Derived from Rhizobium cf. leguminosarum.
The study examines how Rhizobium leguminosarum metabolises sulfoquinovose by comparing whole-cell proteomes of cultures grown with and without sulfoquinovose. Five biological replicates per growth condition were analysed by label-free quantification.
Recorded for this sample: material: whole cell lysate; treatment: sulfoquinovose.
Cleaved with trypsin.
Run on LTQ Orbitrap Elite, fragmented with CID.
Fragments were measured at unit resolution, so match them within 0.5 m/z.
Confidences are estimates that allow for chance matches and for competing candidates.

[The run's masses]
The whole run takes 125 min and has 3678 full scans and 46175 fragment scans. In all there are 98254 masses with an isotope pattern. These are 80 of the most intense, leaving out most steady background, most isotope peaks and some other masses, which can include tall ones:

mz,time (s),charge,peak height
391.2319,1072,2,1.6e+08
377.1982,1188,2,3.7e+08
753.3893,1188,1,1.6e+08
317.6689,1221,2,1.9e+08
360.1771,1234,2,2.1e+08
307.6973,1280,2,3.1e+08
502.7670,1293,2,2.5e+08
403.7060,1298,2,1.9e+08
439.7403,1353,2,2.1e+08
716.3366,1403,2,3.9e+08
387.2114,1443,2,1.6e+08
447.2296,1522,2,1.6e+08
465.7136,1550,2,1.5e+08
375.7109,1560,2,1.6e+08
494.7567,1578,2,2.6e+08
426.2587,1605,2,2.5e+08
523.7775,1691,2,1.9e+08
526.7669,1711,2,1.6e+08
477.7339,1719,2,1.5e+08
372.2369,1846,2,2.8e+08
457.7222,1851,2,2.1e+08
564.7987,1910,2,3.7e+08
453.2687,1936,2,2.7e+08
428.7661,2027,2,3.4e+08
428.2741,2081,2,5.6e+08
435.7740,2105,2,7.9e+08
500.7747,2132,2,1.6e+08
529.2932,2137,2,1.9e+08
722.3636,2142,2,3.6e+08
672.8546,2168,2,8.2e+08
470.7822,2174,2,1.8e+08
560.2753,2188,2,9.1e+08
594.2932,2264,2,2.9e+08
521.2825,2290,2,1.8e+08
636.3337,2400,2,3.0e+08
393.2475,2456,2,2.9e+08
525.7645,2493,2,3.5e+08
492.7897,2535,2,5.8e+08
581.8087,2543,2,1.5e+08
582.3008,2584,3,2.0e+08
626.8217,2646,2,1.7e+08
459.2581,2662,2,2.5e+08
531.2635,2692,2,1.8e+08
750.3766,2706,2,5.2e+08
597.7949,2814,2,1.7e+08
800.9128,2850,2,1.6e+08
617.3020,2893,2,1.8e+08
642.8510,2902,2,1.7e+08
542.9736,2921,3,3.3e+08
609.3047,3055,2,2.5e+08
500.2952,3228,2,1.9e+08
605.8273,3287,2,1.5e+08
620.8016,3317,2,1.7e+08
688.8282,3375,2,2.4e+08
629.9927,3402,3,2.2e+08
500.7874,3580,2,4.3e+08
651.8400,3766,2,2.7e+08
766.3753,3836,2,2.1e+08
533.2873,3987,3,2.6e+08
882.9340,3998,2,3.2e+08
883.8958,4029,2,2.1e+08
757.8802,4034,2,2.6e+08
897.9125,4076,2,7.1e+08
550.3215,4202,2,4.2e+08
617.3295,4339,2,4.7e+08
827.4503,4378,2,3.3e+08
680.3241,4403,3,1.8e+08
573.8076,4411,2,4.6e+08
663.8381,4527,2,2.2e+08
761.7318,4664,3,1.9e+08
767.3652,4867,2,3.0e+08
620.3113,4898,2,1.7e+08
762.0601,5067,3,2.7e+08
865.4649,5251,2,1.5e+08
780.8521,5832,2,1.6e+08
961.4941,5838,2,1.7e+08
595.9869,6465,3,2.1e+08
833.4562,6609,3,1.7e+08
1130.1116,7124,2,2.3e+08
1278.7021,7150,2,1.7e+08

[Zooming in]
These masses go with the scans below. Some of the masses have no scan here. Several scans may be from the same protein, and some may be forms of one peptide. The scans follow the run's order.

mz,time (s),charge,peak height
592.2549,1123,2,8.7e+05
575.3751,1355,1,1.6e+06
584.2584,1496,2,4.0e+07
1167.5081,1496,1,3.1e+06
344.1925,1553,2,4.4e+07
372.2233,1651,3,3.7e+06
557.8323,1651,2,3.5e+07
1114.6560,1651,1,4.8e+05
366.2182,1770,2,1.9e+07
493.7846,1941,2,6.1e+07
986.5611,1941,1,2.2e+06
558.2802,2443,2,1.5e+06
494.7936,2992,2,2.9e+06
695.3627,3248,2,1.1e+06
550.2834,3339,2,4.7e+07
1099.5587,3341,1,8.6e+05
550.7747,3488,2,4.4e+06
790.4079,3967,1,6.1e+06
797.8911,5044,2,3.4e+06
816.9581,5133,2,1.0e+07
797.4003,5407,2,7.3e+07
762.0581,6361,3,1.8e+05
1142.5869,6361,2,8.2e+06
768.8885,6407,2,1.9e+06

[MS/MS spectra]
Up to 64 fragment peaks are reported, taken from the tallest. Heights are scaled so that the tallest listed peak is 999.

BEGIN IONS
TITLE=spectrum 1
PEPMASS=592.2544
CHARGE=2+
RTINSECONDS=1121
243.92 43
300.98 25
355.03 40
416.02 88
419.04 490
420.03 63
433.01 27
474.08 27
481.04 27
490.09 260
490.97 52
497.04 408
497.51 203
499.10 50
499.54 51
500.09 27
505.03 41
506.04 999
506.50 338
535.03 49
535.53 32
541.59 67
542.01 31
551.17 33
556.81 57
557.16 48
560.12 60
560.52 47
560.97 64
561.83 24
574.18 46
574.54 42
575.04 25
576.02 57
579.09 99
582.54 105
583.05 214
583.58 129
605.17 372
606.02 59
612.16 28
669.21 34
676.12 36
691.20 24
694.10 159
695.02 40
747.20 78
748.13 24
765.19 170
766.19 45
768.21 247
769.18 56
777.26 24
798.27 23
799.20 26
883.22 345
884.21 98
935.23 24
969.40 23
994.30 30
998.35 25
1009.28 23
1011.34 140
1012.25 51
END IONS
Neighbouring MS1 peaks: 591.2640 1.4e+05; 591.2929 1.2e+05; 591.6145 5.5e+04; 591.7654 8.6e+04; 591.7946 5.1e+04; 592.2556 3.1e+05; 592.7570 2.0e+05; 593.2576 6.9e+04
Explained peaks:
419.04  y3
490.09  y4
605.17  y5
768.21  y6
883.22  y7
1011.34  y8
506.04  y8^2
541.59  y9^2
300.98  b3
416.02  b4
579.09  b5
694.10  b6
765.19  b7
1009.28  b9
994.30  y8-17
497.04  y8-18^2
676.12  b6-18
747.20  b7-18
583.05  precursor-18^2
420.03  y3 isotope
490.97  y4 isotope
606.02  y5 isotope
695.02  b6 isotope
766.19  b7 isotope
769.18  y6 isotope
884.21  y7 isotope
1012.25  y8 isotope
Candidate: TAQDYDAPM(ox)R
Certainty: 99%
Close rivals: none found
Protein: UDP-glucose 6-dehydrogenase (B5P46_27795, A0A4Q1TJW3, Rhizobium leguminosarum)

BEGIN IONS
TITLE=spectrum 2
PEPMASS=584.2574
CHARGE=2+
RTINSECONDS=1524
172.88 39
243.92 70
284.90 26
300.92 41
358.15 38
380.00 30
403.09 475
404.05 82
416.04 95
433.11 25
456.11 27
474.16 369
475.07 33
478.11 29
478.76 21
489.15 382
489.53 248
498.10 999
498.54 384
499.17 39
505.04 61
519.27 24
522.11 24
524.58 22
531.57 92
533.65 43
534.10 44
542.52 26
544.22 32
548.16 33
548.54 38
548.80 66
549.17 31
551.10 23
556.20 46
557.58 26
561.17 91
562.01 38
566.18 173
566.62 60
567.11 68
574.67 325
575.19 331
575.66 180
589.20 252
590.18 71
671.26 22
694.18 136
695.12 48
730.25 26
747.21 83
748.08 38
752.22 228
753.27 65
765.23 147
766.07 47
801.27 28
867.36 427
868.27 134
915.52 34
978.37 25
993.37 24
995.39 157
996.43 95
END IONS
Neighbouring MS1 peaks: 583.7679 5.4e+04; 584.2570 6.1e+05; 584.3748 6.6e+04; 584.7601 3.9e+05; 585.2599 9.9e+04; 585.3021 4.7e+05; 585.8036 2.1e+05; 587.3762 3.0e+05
Relative to scan 1, the neutral mass is about 15.99 Da lighter. Shared peaks include scan 1's b4, b6 and b7. Shifted by that mass: that scan's b9 to 993.37, y3 to 403.09, y4 to 474.16, y5 to 589.20, y6 to 752.22.
Explained peaks:
403.09  y3
474.16  y4
589.20  y5
752.22  y6
867.36  y7
995.39  y8
498.10  y8^2
533.65  y9^2
416.04  b4
694.18  b6
765.23  b7
993.37  b9
456.11  y4-18
978.37  y8-17
489.15  y8-18^2
561.17  b5-18
747.21  b7-18
575.19  precursor-18^2
404.05  y3 isotope
475.07  y4 isotope
562.01  b5-18 isotope
590.18  y5 isotope
695.12  b6 isotope
748.08  b7-18 isotope
753.27  y6 isotope
766.07  b7 isotope
868.27  y7 isotope
996.43  y8 isotope
Candidate: TAQDYDAPMR
Certainty: 99%
Close rivals: none found
Protein: UDP-glucose 6-dehydrogenase (B5P46_27795, A0A4Q1TJW3, Rhizobium leguminosarum)

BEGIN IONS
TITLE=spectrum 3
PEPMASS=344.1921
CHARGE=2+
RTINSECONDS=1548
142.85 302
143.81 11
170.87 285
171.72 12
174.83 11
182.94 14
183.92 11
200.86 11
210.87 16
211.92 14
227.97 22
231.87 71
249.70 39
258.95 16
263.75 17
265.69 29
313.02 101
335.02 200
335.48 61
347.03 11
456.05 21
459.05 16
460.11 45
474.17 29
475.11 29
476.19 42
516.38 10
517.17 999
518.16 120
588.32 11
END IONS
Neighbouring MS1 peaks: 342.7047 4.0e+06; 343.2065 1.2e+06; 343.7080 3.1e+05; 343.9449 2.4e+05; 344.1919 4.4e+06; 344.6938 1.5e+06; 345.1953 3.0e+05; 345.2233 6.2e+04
Explained peaks:
231.87  y2
347.03  y3
460.11  y4
517.17  y5
170.87  b2
227.97  b3
456.05  b5
142.85  a2
313.02  a4
335.02  precursor-18^2
518.16  y5 isotope
Candidate: GIGLDGR
Certainty: 80%
Close rivals: none found
Protein: UDP-glucose 6-dehydrogenase (B5P46_27795, A0A4Q1TJW3, Rhizobium leguminosarum), if the peptide is right

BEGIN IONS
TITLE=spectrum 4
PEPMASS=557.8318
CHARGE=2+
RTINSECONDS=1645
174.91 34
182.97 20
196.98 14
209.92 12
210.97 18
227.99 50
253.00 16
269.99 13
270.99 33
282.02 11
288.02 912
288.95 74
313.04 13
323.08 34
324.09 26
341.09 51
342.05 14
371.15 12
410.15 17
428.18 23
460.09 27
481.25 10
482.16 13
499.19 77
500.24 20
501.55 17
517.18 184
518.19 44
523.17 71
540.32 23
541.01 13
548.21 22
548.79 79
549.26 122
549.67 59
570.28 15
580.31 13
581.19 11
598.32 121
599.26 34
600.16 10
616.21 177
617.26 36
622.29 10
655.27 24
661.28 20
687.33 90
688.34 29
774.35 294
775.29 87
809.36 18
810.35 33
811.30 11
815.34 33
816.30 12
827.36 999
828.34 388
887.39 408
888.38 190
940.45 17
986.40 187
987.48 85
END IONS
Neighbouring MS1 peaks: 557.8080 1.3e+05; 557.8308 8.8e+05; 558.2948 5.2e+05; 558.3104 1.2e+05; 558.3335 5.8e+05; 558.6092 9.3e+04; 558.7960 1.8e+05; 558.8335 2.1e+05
Explained peaks:
174.91  y1
288.02  y2
460.09  y4
517.18  y5
616.21  y6
687.33  y7
774.35  y8
887.39  y9
986.40  y10
227.99  b2
341.09  b3
428.18  b4
598.32  b6
655.27  b7
827.36  b9
940.45  b10
270.99  y2-17
323.08  b3-18
810.35  b9-17
548.79  precursor-18^2
518.19  y5 isotope
617.26  y6 isotope
688.34  y7 isotope
775.29  y8 isotope
811.30  b9-17 isotope
828.34  b9 isotope
888.38  y9 isotope
987.48  y10 isotope
Candidate: KVISAVGGDIR
Certainty: 99%
Close rivals: none found
Protein: UDP-glucose 6-dehydrogenase (B5P46_27795, A0A4Q1TJW3, Rhizobium leguminosarum)

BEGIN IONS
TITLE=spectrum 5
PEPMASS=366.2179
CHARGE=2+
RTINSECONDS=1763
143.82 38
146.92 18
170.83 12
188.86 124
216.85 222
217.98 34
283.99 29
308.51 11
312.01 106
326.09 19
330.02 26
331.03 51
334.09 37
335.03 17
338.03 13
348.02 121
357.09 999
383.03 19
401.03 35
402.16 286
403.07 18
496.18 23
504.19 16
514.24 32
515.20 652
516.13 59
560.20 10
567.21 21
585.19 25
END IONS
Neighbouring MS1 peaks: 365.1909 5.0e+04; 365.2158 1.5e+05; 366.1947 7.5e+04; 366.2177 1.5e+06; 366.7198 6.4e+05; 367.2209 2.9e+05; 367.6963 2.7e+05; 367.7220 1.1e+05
Explained peaks:
146.92  y1
217.98  y2
331.03  y3
402.16  y4
515.20  y5
216.85  b2
330.02  b3
401.03  b4
514.24  b5
585.19  b6
312.01  b3-18
496.18  b5-18
567.21  b6-18
188.86  a2
357.09  precursor-18^2
403.07  y4 isotope
516.13  y5 isotope
Candidate: DTLALAK
Certainty: 50%
Close rivals: DTLAIAK - 50%
The sequence fits with Ile and with Leu.
Protein: UDP-glucose 6-dehydrogenase (B5P46_27795, A0A4Q1TJW3, Rhizobium leguminosarum)

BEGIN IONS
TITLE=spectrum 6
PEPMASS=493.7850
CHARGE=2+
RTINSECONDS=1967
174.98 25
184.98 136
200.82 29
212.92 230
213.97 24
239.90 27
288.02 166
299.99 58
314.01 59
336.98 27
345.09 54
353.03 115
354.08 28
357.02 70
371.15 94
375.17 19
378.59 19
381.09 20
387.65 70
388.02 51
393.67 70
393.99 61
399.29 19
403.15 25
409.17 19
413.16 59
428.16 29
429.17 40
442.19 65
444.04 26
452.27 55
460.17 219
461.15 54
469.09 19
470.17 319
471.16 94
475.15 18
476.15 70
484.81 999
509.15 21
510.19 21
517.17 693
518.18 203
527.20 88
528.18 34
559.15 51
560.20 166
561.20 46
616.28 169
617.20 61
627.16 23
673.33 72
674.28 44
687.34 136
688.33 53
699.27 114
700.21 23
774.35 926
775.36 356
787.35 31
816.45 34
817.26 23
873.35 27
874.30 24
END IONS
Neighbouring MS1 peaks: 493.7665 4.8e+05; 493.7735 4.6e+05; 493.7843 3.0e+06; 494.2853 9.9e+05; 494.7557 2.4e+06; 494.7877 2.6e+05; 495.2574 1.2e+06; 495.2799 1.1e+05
Relative to scan 4, this peptide measures about 128.09 Da lighter. Recurring here: that scan's y1, y2, y4, y5, y6, y7 and y8. Shifted by that mass: scan 4's b3 to 212.92 (b2 here), b6 to 470.17 (b5 here), b7 to 527.20 (b6 here), b9 to 699.27 (b8 here).
Explained peaks:
174.98  y1
288.02  y2
403.15  y3
460.17  y4
517.17  y5
616.28  y6
687.34  y7
774.35  y8
387.65  y8^2
212.92  b2
371.15  b4
470.17  b5
527.20  b6
699.27  b8
353.03  b4-18
452.27  b5-18
509.15  b6-18
184.98  a2
484.81  precursor-18^2
354.08  b4-18 isotope
461.15  y4 isotope
471.16  b5 isotope
518.18  y5 isotope
528.18  b6 isotope
617.20  y6 isotope
688.33  y7 isotope
700.21  b8 isotope
775.36  y8 isotope
Candidate: VISAVGGDIR
Certainty: 99%
Close rivals: none found
Protein: UDP-glucose 6-dehydrogenase (B5P46_27795, A0A4Q1TJW3, Rhizobium leguminosarum)

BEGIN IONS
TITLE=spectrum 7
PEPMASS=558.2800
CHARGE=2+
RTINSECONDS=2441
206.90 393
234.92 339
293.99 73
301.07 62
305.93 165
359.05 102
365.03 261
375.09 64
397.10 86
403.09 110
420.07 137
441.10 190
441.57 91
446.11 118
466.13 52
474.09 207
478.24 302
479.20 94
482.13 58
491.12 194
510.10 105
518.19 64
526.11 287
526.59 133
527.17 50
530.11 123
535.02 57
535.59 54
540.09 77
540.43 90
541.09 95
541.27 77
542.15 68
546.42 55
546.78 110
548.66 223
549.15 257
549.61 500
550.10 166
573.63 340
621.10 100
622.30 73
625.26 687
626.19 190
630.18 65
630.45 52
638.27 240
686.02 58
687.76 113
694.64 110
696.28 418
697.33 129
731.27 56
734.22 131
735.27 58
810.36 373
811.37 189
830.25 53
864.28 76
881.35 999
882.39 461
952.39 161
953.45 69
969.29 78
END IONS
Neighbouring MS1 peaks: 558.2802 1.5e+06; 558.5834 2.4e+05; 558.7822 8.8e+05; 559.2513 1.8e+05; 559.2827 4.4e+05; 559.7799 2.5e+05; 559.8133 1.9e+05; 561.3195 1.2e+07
Explained peaks:
293.99  y2
365.03  y3
478.24  y4
625.26  y5
696.28  y6
810.36  y7
881.35  y8
441.10  y8^2
952.39  y9
234.92  b2
305.93  b3
420.07  b4
491.12  b5
638.27  b6
969.29  b9
864.28  y8-17
403.09  b4-17
474.09  b5-17
621.10  b6-17
734.22  b7-17
206.90  a2
549.61  precursor-18^2
479.20  y4 isotope
626.19  y5 isotope
697.33  y6 isotope
735.27  b7-17 isotope
811.37  y7 isotope
882.39  y8 isotope
953.45  y9 isotope
Candidate: YAANAFLAM(ox)K
Certainty: 99%
Close rivals: none found
Protein: UDP-glucose 6-dehydrogenase (B5P46_27795, A0A4Q1TJW3, Rhizobium leguminosarum)

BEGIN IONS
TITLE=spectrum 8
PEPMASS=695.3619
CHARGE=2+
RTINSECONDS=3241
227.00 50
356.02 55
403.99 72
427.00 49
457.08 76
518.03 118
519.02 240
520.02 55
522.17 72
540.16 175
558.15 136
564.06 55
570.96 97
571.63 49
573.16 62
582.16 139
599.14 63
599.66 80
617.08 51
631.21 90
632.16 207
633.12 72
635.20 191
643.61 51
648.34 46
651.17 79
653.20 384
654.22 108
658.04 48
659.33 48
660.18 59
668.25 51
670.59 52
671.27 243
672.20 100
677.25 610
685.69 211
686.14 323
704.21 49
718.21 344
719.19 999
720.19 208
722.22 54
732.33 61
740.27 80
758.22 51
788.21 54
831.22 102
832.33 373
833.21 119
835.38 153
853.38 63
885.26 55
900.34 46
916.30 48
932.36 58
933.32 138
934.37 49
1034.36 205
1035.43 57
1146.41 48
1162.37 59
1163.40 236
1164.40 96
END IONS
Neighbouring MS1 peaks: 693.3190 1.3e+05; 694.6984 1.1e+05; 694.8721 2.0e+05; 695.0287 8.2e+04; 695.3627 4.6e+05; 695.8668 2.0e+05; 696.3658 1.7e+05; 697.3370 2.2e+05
Explained peaks:
403.99  y3
519.02  y4
632.16  y5
719.19  y6
832.33  y7
933.32  y8
1034.36  y9
1163.40  y10
582.16  y10^2
227.00  b2
356.02  b3
457.08  b4
558.15  b5
671.27  b6
758.22  b7
916.30  y8-17
1146.41  y10-17
540.16  b5-18
653.20  b6-18
740.27  b7-18
853.38  b8-18
686.14  precursor-18^2
520.02  y4 isotope
633.12  y5 isotope
654.22  b6-18 isotope
672.20  b6 isotope
720.19  y6 isotope
833.21  y7 isotope
934.37  y8 isotope
1035.43  y9 isotope
1164.40  y10 isotope
Candidate: LIETTISIN(deam)DNR
Certainty: 65%
Close rivals: LIETTISINDN(deam)R - 35%
The site of the modification is ambiguous.
Protein: UDP-glucose 6-dehydrogenase (B5P46_27795, A0A4Q1TJW3, Rhizobium leguminosarum)

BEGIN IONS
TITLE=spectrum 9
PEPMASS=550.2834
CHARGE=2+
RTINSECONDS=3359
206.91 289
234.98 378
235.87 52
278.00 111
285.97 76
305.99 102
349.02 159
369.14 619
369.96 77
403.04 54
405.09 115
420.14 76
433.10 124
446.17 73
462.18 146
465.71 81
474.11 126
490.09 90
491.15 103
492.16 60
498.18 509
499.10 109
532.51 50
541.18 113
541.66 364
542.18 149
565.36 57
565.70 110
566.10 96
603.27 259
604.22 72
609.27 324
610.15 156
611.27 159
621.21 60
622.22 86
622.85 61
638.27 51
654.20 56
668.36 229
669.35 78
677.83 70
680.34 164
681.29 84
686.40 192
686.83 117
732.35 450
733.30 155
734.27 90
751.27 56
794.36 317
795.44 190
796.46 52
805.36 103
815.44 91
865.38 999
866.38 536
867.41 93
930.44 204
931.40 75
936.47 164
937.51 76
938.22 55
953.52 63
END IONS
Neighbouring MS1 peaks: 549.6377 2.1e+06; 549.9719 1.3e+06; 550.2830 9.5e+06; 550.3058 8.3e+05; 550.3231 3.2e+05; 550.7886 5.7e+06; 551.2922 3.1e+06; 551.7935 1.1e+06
Relative to scan 7, the neutral mass is about 15.99 Da lighter. Shared peaks include scan 7's b2, b3, b4, b5 and b6. Shifted by that mass: scan 7's b9 to 953.52, y3 to 349.02, y4 to 462.18, y5 to 609.27, y6 to 680.34.
Explained peaks:
349.02  y3
462.18  y4
609.27  y5
680.34  y6
794.36  y7
865.38  y8
433.10  y8^2
936.47  y9
234.98  b2
305.99  b3
420.14  b4
491.15  b5
638.27  b6
751.27  b7
953.52  b9
403.04  b4-17
474.11  b5-17
621.21  b6-17
805.36  b8-17
278.00  y2 or a3
541.66  precursor-18^2
610.15  y5 isotope
681.29  y6 isotope
795.44  y7 isotope
866.38  y8 isotope
937.51  y9 isotope
Candidate: YAANAFLAMK
Certainty: 99%
Close rivals: none found
Protein: UDP-glucose 6-dehydrogenase (B5P46_27795, A0A4Q1TJW3, Rhizobium leguminosarum)

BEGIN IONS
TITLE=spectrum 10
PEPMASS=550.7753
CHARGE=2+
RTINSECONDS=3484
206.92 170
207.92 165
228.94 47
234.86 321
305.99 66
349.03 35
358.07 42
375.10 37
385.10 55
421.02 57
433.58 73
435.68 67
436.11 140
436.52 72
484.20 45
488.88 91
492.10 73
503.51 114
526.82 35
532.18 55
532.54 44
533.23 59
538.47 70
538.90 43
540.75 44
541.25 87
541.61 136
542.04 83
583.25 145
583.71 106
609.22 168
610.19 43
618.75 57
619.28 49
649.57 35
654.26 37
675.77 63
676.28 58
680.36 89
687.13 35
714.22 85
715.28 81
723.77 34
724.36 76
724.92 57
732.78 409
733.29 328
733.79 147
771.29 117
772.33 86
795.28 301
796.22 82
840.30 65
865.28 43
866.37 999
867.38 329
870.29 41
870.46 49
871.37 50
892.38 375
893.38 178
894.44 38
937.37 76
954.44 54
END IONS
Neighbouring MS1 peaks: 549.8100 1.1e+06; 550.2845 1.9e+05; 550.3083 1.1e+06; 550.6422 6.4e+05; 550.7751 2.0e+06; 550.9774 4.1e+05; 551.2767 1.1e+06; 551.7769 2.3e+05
Compared with scan 9, this peptide measures about 0.98 Da heavier. Shared peaks include scan 9's b2, b3, y3, y5, y6 and y8^2.
Explained peaks:
349.03  y3
609.22  y5
680.36  y6
795.28  y7
866.37  y8
433.58  y8^2
234.86  b2
305.99  b3
421.02  b4
492.10  b5
954.44  b9
206.92  a2
541.61  precursor-18^2
610.19  y5 isotope
796.22  y7 isotope
867.38  y8 isotope
Candidate: YAAN(deam)AFLAMK
Certainty: 99%
Close rivals: none found
Protein: UDP-glucose 6-dehydrogenase (B5P46_27795, A0A4Q1TJW3, Rhizobium leguminosarum)

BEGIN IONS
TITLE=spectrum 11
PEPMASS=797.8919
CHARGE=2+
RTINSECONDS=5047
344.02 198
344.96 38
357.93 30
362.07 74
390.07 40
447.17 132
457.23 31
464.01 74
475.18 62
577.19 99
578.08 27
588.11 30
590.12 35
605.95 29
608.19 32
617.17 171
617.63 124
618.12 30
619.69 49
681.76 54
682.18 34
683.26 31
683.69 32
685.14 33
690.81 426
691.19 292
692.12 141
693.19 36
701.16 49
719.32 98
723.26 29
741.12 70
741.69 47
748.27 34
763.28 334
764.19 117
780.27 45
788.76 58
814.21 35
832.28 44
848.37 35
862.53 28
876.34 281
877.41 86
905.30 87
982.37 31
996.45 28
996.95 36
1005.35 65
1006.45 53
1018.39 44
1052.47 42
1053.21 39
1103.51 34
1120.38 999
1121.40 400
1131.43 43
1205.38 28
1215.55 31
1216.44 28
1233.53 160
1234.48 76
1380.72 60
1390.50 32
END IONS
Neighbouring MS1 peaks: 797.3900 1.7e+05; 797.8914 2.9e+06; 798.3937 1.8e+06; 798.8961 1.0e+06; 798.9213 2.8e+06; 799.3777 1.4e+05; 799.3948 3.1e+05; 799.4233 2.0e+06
Explained peaks:
464.01  y3
577.19  y4
763.28  y6
876.34  y7
1005.35  y8
1120.38  y9
1233.53  y10
617.17  y10^2
690.81  y11^2
362.07  b3
475.18  b4
590.12  b5
719.32  b6
832.28  b7
1018.39  b9
1131.43  b10
1215.55  y10-18
344.02  b3-18
457.23  b4-18
701.16  b6-18
447.17  a4
788.76  precursor-18^2
578.08  y4 isotope
764.19  y6 isotope
877.41  y7 isotope
1006.45  y8 isotope
1121.40  y9 isotope
1234.48  y10 isotope
Candidate: ITFIN(deam)EIADLC(cam)ER
Certainty: 98%
Close rivals: none found
Protein: UDP-glucose 6-dehydrogenase (B5P46_27795, A0A4Q1TJW3, Rhizobium leguminosarum)

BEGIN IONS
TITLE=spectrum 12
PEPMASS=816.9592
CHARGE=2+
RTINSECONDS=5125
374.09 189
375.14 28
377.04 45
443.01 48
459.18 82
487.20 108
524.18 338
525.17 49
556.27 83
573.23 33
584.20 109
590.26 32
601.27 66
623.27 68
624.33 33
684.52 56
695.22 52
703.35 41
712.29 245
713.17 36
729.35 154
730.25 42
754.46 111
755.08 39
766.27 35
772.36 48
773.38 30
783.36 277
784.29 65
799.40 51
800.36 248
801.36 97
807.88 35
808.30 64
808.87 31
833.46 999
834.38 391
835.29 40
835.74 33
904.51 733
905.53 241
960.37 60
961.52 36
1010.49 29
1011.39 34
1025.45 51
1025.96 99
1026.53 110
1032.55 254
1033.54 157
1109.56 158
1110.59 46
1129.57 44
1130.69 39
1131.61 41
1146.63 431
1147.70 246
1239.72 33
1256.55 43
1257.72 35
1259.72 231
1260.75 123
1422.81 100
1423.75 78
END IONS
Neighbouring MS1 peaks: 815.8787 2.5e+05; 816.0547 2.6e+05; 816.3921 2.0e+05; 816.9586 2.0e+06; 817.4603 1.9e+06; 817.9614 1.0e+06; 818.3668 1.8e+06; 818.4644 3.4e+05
Explained peaks:
377.04  y3
524.18  y4
623.27  y5
833.46  y7
904.51  y8
1032.55  y9
1146.63  y10
1259.72  y11
1422.81  y12
374.09  b3
487.20  b4
601.27  b5
729.35  b6
800.36  b7
1010.49  b9
1109.56  b10
1256.55  b11
1129.57  y10-17
584.20  b5-17
712.29  b6-17
783.36  b7-17
1239.72  b11-17
459.18  a4
573.23  a5
772.36  a7
807.88  precursor-18^2
375.14  b3 isotope
525.17  y4 isotope
624.33  y5 isotope
713.17  b6-17 isotope
730.25  b6 isotope
784.29  b7-17 isotope
801.36  b7 isotope
834.38  y7 isotope
905.53  y8 isotope
1033.54  y9 isotope
1110.59  b10 isotope
1130.69  y10-17 isotope
1147.70  y10 isotope
1257.72  b11 isotope
1260.75  y11 isotope
1423.75  y12 isotope
Candidate: PLYLNQAPLVFTTR
Certainty: 99%
Close rivals: none found
Protein: UDP-glucose 6-dehydrogenase (B5P46_27795, A0A4Q1TJW3, Rhizobium leguminosarum)

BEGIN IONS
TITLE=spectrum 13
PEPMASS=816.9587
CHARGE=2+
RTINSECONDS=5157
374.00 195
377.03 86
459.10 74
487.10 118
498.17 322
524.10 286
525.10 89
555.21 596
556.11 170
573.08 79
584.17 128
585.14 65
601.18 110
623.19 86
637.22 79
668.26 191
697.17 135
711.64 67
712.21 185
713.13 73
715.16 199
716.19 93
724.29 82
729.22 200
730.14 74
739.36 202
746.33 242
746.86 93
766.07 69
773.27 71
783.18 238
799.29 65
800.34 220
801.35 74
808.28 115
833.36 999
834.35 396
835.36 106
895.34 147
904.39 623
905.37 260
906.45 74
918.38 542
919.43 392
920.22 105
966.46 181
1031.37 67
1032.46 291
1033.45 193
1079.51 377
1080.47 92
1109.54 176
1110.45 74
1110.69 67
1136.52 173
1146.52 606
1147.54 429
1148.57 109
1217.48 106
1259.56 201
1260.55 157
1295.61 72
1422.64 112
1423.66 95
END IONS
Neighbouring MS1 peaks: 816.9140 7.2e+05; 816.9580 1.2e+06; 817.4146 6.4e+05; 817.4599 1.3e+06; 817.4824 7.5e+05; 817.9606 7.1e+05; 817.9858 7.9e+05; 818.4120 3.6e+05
The same precursor as scan 12. Shared peaks include that scan's y4, y5, y7, y8, y9, y10, y11 and y12.
Explained peaks:
377.03  y3
524.10  y4
623.19  y5
833.36  y7
904.39  y8
1032.46  y9
1146.52  y10
1259.56  y11
1422.64  y12
711.64  y12^2
374.00  b3
487.10  b4
601.18  b5
729.22  b6
800.34  b7
1109.54  b10
584.17  b5-17
712.21  b6-17
459.10  a4
573.08  a5
525.10  y4 isotope
585.14  b5-17 isotope
713.13  b6-17 isotope
730.14  b6 isotope
801.35  b7 isotope
834.35  y7 isotope
905.37  y8 isotope
1033.45  y9 isotope
1110.45  b10 isotope
1147.54  y10 isotope
1260.55  y11 isotope
1423.66  y12 isotope
Candidate: PLYLNQAPLVFTTR
Certainty: 99%
Close rivals: none found
Protein: UDP-glucose 6-dehydrogenase (B5P46_27795, A0A4Q1TJW3, Rhizobium leguminosarum)

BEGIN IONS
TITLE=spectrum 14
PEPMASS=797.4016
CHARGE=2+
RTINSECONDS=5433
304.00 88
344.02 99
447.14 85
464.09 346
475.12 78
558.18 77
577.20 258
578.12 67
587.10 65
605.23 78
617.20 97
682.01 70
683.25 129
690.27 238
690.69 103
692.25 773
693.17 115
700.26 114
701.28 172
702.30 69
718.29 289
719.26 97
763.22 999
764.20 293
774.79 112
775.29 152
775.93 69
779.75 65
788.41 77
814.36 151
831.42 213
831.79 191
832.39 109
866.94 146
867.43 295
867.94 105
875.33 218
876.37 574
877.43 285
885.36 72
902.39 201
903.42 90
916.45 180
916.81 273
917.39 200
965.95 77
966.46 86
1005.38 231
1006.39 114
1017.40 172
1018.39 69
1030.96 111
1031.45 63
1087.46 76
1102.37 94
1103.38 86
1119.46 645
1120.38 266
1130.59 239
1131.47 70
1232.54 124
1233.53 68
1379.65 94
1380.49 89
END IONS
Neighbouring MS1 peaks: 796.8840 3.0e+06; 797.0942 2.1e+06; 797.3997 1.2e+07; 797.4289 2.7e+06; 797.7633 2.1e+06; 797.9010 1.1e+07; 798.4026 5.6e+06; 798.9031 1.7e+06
Relative to scan 11, this peptide measures about 0.98 Da lighter. Recurring here: scan 11's b4, y3, y4, y6, y7 and y8.
Explained peaks:
304.00  y2
464.09  y3
577.20  y4
692.25  y5
763.22  y6
876.37  y7
1005.38  y8
1119.46  y9
1232.54  y10
1379.65  y11
475.12  b4
718.29  b6
831.42  b7
902.39  b8
1017.40  b9
1130.59  b10
1102.37  y9-17
700.26  b6-18
701.28  b6-17
814.36  b7-17
885.36  b8-17
447.14  y3-17 or a4
690.27  y11^2 or a6
788.41  precursor-18^2
578.12  y4 isotope
693.17  y5 isotope
702.30  b6-17 isotope
719.26  b6 isotope
764.20  y6 isotope
877.43  y7 isotope
903.42  b8 isotope
1006.39  y8 isotope
1018.39  b9 isotope
1120.38  y9 isotope
1131.47  b10 isotope
1233.53  y10 isotope
1380.49  y11 isotope
Candidate: ITFINEIADLC(cam)ER
Certainty: 99%
Close rivals: none found
Protein: UDP-glucose 6-dehydrogenase (B5P46_27795, A0A4Q1TJW3, Rhizobium leguminosarum)

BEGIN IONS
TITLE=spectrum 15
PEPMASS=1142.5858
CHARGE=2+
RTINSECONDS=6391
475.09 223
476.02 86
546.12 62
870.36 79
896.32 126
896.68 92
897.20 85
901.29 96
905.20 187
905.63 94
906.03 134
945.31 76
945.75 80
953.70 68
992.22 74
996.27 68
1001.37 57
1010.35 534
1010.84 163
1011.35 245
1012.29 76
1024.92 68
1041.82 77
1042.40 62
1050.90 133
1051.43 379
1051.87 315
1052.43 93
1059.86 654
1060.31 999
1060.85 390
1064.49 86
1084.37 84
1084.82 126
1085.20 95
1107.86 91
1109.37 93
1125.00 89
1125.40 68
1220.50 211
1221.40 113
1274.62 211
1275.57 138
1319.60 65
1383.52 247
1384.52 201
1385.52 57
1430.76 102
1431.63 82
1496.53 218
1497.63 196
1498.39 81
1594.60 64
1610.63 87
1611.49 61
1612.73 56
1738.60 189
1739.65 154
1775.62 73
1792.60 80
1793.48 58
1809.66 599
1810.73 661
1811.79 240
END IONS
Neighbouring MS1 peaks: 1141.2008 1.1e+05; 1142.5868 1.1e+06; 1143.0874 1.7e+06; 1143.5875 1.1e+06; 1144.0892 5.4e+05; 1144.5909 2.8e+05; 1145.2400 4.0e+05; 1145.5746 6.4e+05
Explained peaks:
475.09  y4
546.12  y5
901.29  y8
1064.49  y9
1274.62  y11
1430.76  y12
1010.35  b8
1220.50  b10
1383.52  b11
1496.53  b12
1610.63  b13
1738.60  b14
1809.66  b15
1060.31  b18^2
992.22  b8-18
1792.60  b15-17
476.02  y4 isotope
1221.40  b10 isotope
1275.57  y11 isotope
1384.52  b11 isotope
1431.63  y12 isotope
1497.63  b12 isotope
1611.49  b13 isotope
1739.65  b14 isotope
1793.48  b15-17 isotope
1810.73  b15 isotope
Candidate: ETMTEVYRPLYLNQAPLVF
Certainty: 99%
Close rivals: none found
Protein: UDP-glucose 6-dehydrogenase (B5P46_27795, A0A4Q1TJW3, Rhizobium leguminosarum)

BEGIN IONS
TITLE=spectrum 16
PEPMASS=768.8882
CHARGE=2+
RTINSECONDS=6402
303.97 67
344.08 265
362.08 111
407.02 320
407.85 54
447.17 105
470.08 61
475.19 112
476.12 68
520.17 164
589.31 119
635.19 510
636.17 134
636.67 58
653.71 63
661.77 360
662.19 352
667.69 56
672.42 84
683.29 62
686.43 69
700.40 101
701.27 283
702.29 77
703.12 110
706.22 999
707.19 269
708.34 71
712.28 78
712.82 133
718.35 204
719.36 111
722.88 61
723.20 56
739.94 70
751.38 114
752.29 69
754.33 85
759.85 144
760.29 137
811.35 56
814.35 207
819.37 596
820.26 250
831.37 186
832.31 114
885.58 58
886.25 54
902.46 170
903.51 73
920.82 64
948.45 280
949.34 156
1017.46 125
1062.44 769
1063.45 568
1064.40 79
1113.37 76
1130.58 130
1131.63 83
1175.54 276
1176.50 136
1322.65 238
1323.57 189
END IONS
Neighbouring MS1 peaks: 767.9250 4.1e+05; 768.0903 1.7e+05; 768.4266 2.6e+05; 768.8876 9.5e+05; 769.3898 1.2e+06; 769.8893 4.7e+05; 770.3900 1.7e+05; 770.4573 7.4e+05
Compared with scan 14, this peptide measures about 57.03 Da lighter. Shared peaks include scan 14's b4, b6, b7, b8, b9, b10 and y2. Moved by the same mass: scan 14's y3 to 407.02, y4 to 520.17, y5 to 635.19, y6 to 706.22, y7 to 819.37.
Explained peaks:
303.97  y2
407.02  y3
520.17  y4
635.19  y5
706.22  y6
819.37  y7
948.45  y8
1062.44  y9
1175.54  y10
1322.65  y11
661.77  y11^2
712.82  y12^2
362.08  b3
475.19  b4
589.31  b5
718.35  b6
831.37  b7
902.46  b8
1017.46  b9
1130.58  b10
344.08  b3-18
700.40  b6-18
701.27  b6-17
814.35  b7-17
885.58  b8-17
447.17  a4
759.85  precursor-18^2
407.85  y3 isotope
636.17  y5 isotope
702.29  b6-17 isotope
707.19  y6 isotope
719.36  b6 isotope
820.26  y7 isotope
832.31  b7 isotope
903.51  b8 isotope
949.34  y8 isotope
1063.45  y9 isotope
1131.63  b10 isotope
1176.50  y10 isotope
1323.57  y11 isotope
Candidate: ITFINEIADLCER
Certainty: 99%
Close rivals: none found
Protein: UDP-glucose 6-dehydrogenase (B5P46_27795, A0A4Q1TJW3, Rhizobium leguminosarum)

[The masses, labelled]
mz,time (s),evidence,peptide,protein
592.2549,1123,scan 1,TAQDYDAPM(ox)R,UDP-glucose 6-dehydrogenase (A0A4Q1TJW3)
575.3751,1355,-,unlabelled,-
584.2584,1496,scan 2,TAQDYDAPMR,UDP-glucose 6-dehydrogenase (A0A4Q1TJW3)
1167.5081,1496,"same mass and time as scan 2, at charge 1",TAQDYDAPMR,UDP-glucose 6-dehydrogenase (A0A4Q1TJW3)
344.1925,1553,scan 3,GIGLDGR (uncertain),"UDP-glucose 6-dehydrogenase (A0A4Q1TJW3), if the peptide is right"
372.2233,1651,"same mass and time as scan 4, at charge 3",KVISAVGGDIR,UDP-glucose 6-dehydrogenase (A0A4Q1TJW3)
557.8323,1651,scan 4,KVISAVGGDIR,UDP-glucose 6-dehydrogenase (A0A4Q1TJW3)
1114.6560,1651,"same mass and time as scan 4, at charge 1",KVISAVGGDIR,UDP-glucose 6-dehydrogenase (A0A4Q1TJW3)
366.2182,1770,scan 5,DTLALAK (I or L uncertain),UDP-glucose 6-dehydrogenase (A0A4Q1TJW3)
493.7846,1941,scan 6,VISAVGGDIR,UDP-glucose 6-dehydrogenase (A0A4Q1TJW3)
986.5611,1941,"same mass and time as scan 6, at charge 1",VISAVGGDIR,UDP-glucose 6-dehydrogenase (A0A4Q1TJW3)
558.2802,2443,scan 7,YAANAFLAM(ox)K,UDP-glucose 6-dehydrogenase (A0A4Q1TJW3)
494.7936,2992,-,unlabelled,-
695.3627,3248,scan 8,LIETTISIN(deam)DNR (site uncertain),UDP-glucose 6-dehydrogenase (A0A4Q1TJW3)
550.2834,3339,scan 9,YAANAFLAMK,UDP-glucose 6-dehydrogenase (A0A4Q1TJW3)
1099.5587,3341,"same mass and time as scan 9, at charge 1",YAANAFLAMK,UDP-glucose 6-dehydrogenase (A0A4Q1TJW3)
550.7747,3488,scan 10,YAAN(deam)AFLAMK,UDP-glucose 6-dehydrogenase (A0A4Q1TJW3)
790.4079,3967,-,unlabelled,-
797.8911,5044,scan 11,ITFIN(deam)EIADLC(cam)ER,UDP-glucose 6-dehydrogenase (A0A4Q1TJW3)
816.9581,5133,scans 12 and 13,PLYLNQAPLVFTTR,UDP-glucose 6-dehydrogenase (A0A4Q1TJW3)
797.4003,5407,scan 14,ITFINEIADLC(cam)ER,UDP-glucose 6-dehydrogenase (A0A4Q1TJW3)
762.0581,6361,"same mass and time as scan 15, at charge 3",ETMTEVYRPLYLNQAPLVF,UDP-glucose 6-dehydrogenase (A0A4Q1TJW3)
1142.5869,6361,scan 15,ETMTEVYRPLYLNQAPLVF,UDP-glucose 6-dehydrogenase (A0A4Q1TJW3)
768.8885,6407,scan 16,ITFINEIADLCER,UDP-glucose 6-dehydrogenase (A0A4Q1TJW3)

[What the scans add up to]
- Scans 1, 2, 4, 5, 6, 7, 8, 9, 10, 11, 12, 13, 14, 15 and 16: 9 peptides of UDP-glucose 6-dehydrogenase (B5P46_27795, A0A4Q1TJW3, Rhizobium leguminosarum). These scans cover residues 179-200, 208-230, 267-295 and 302-312 of its 442 residues. Scan 3 may belong here too.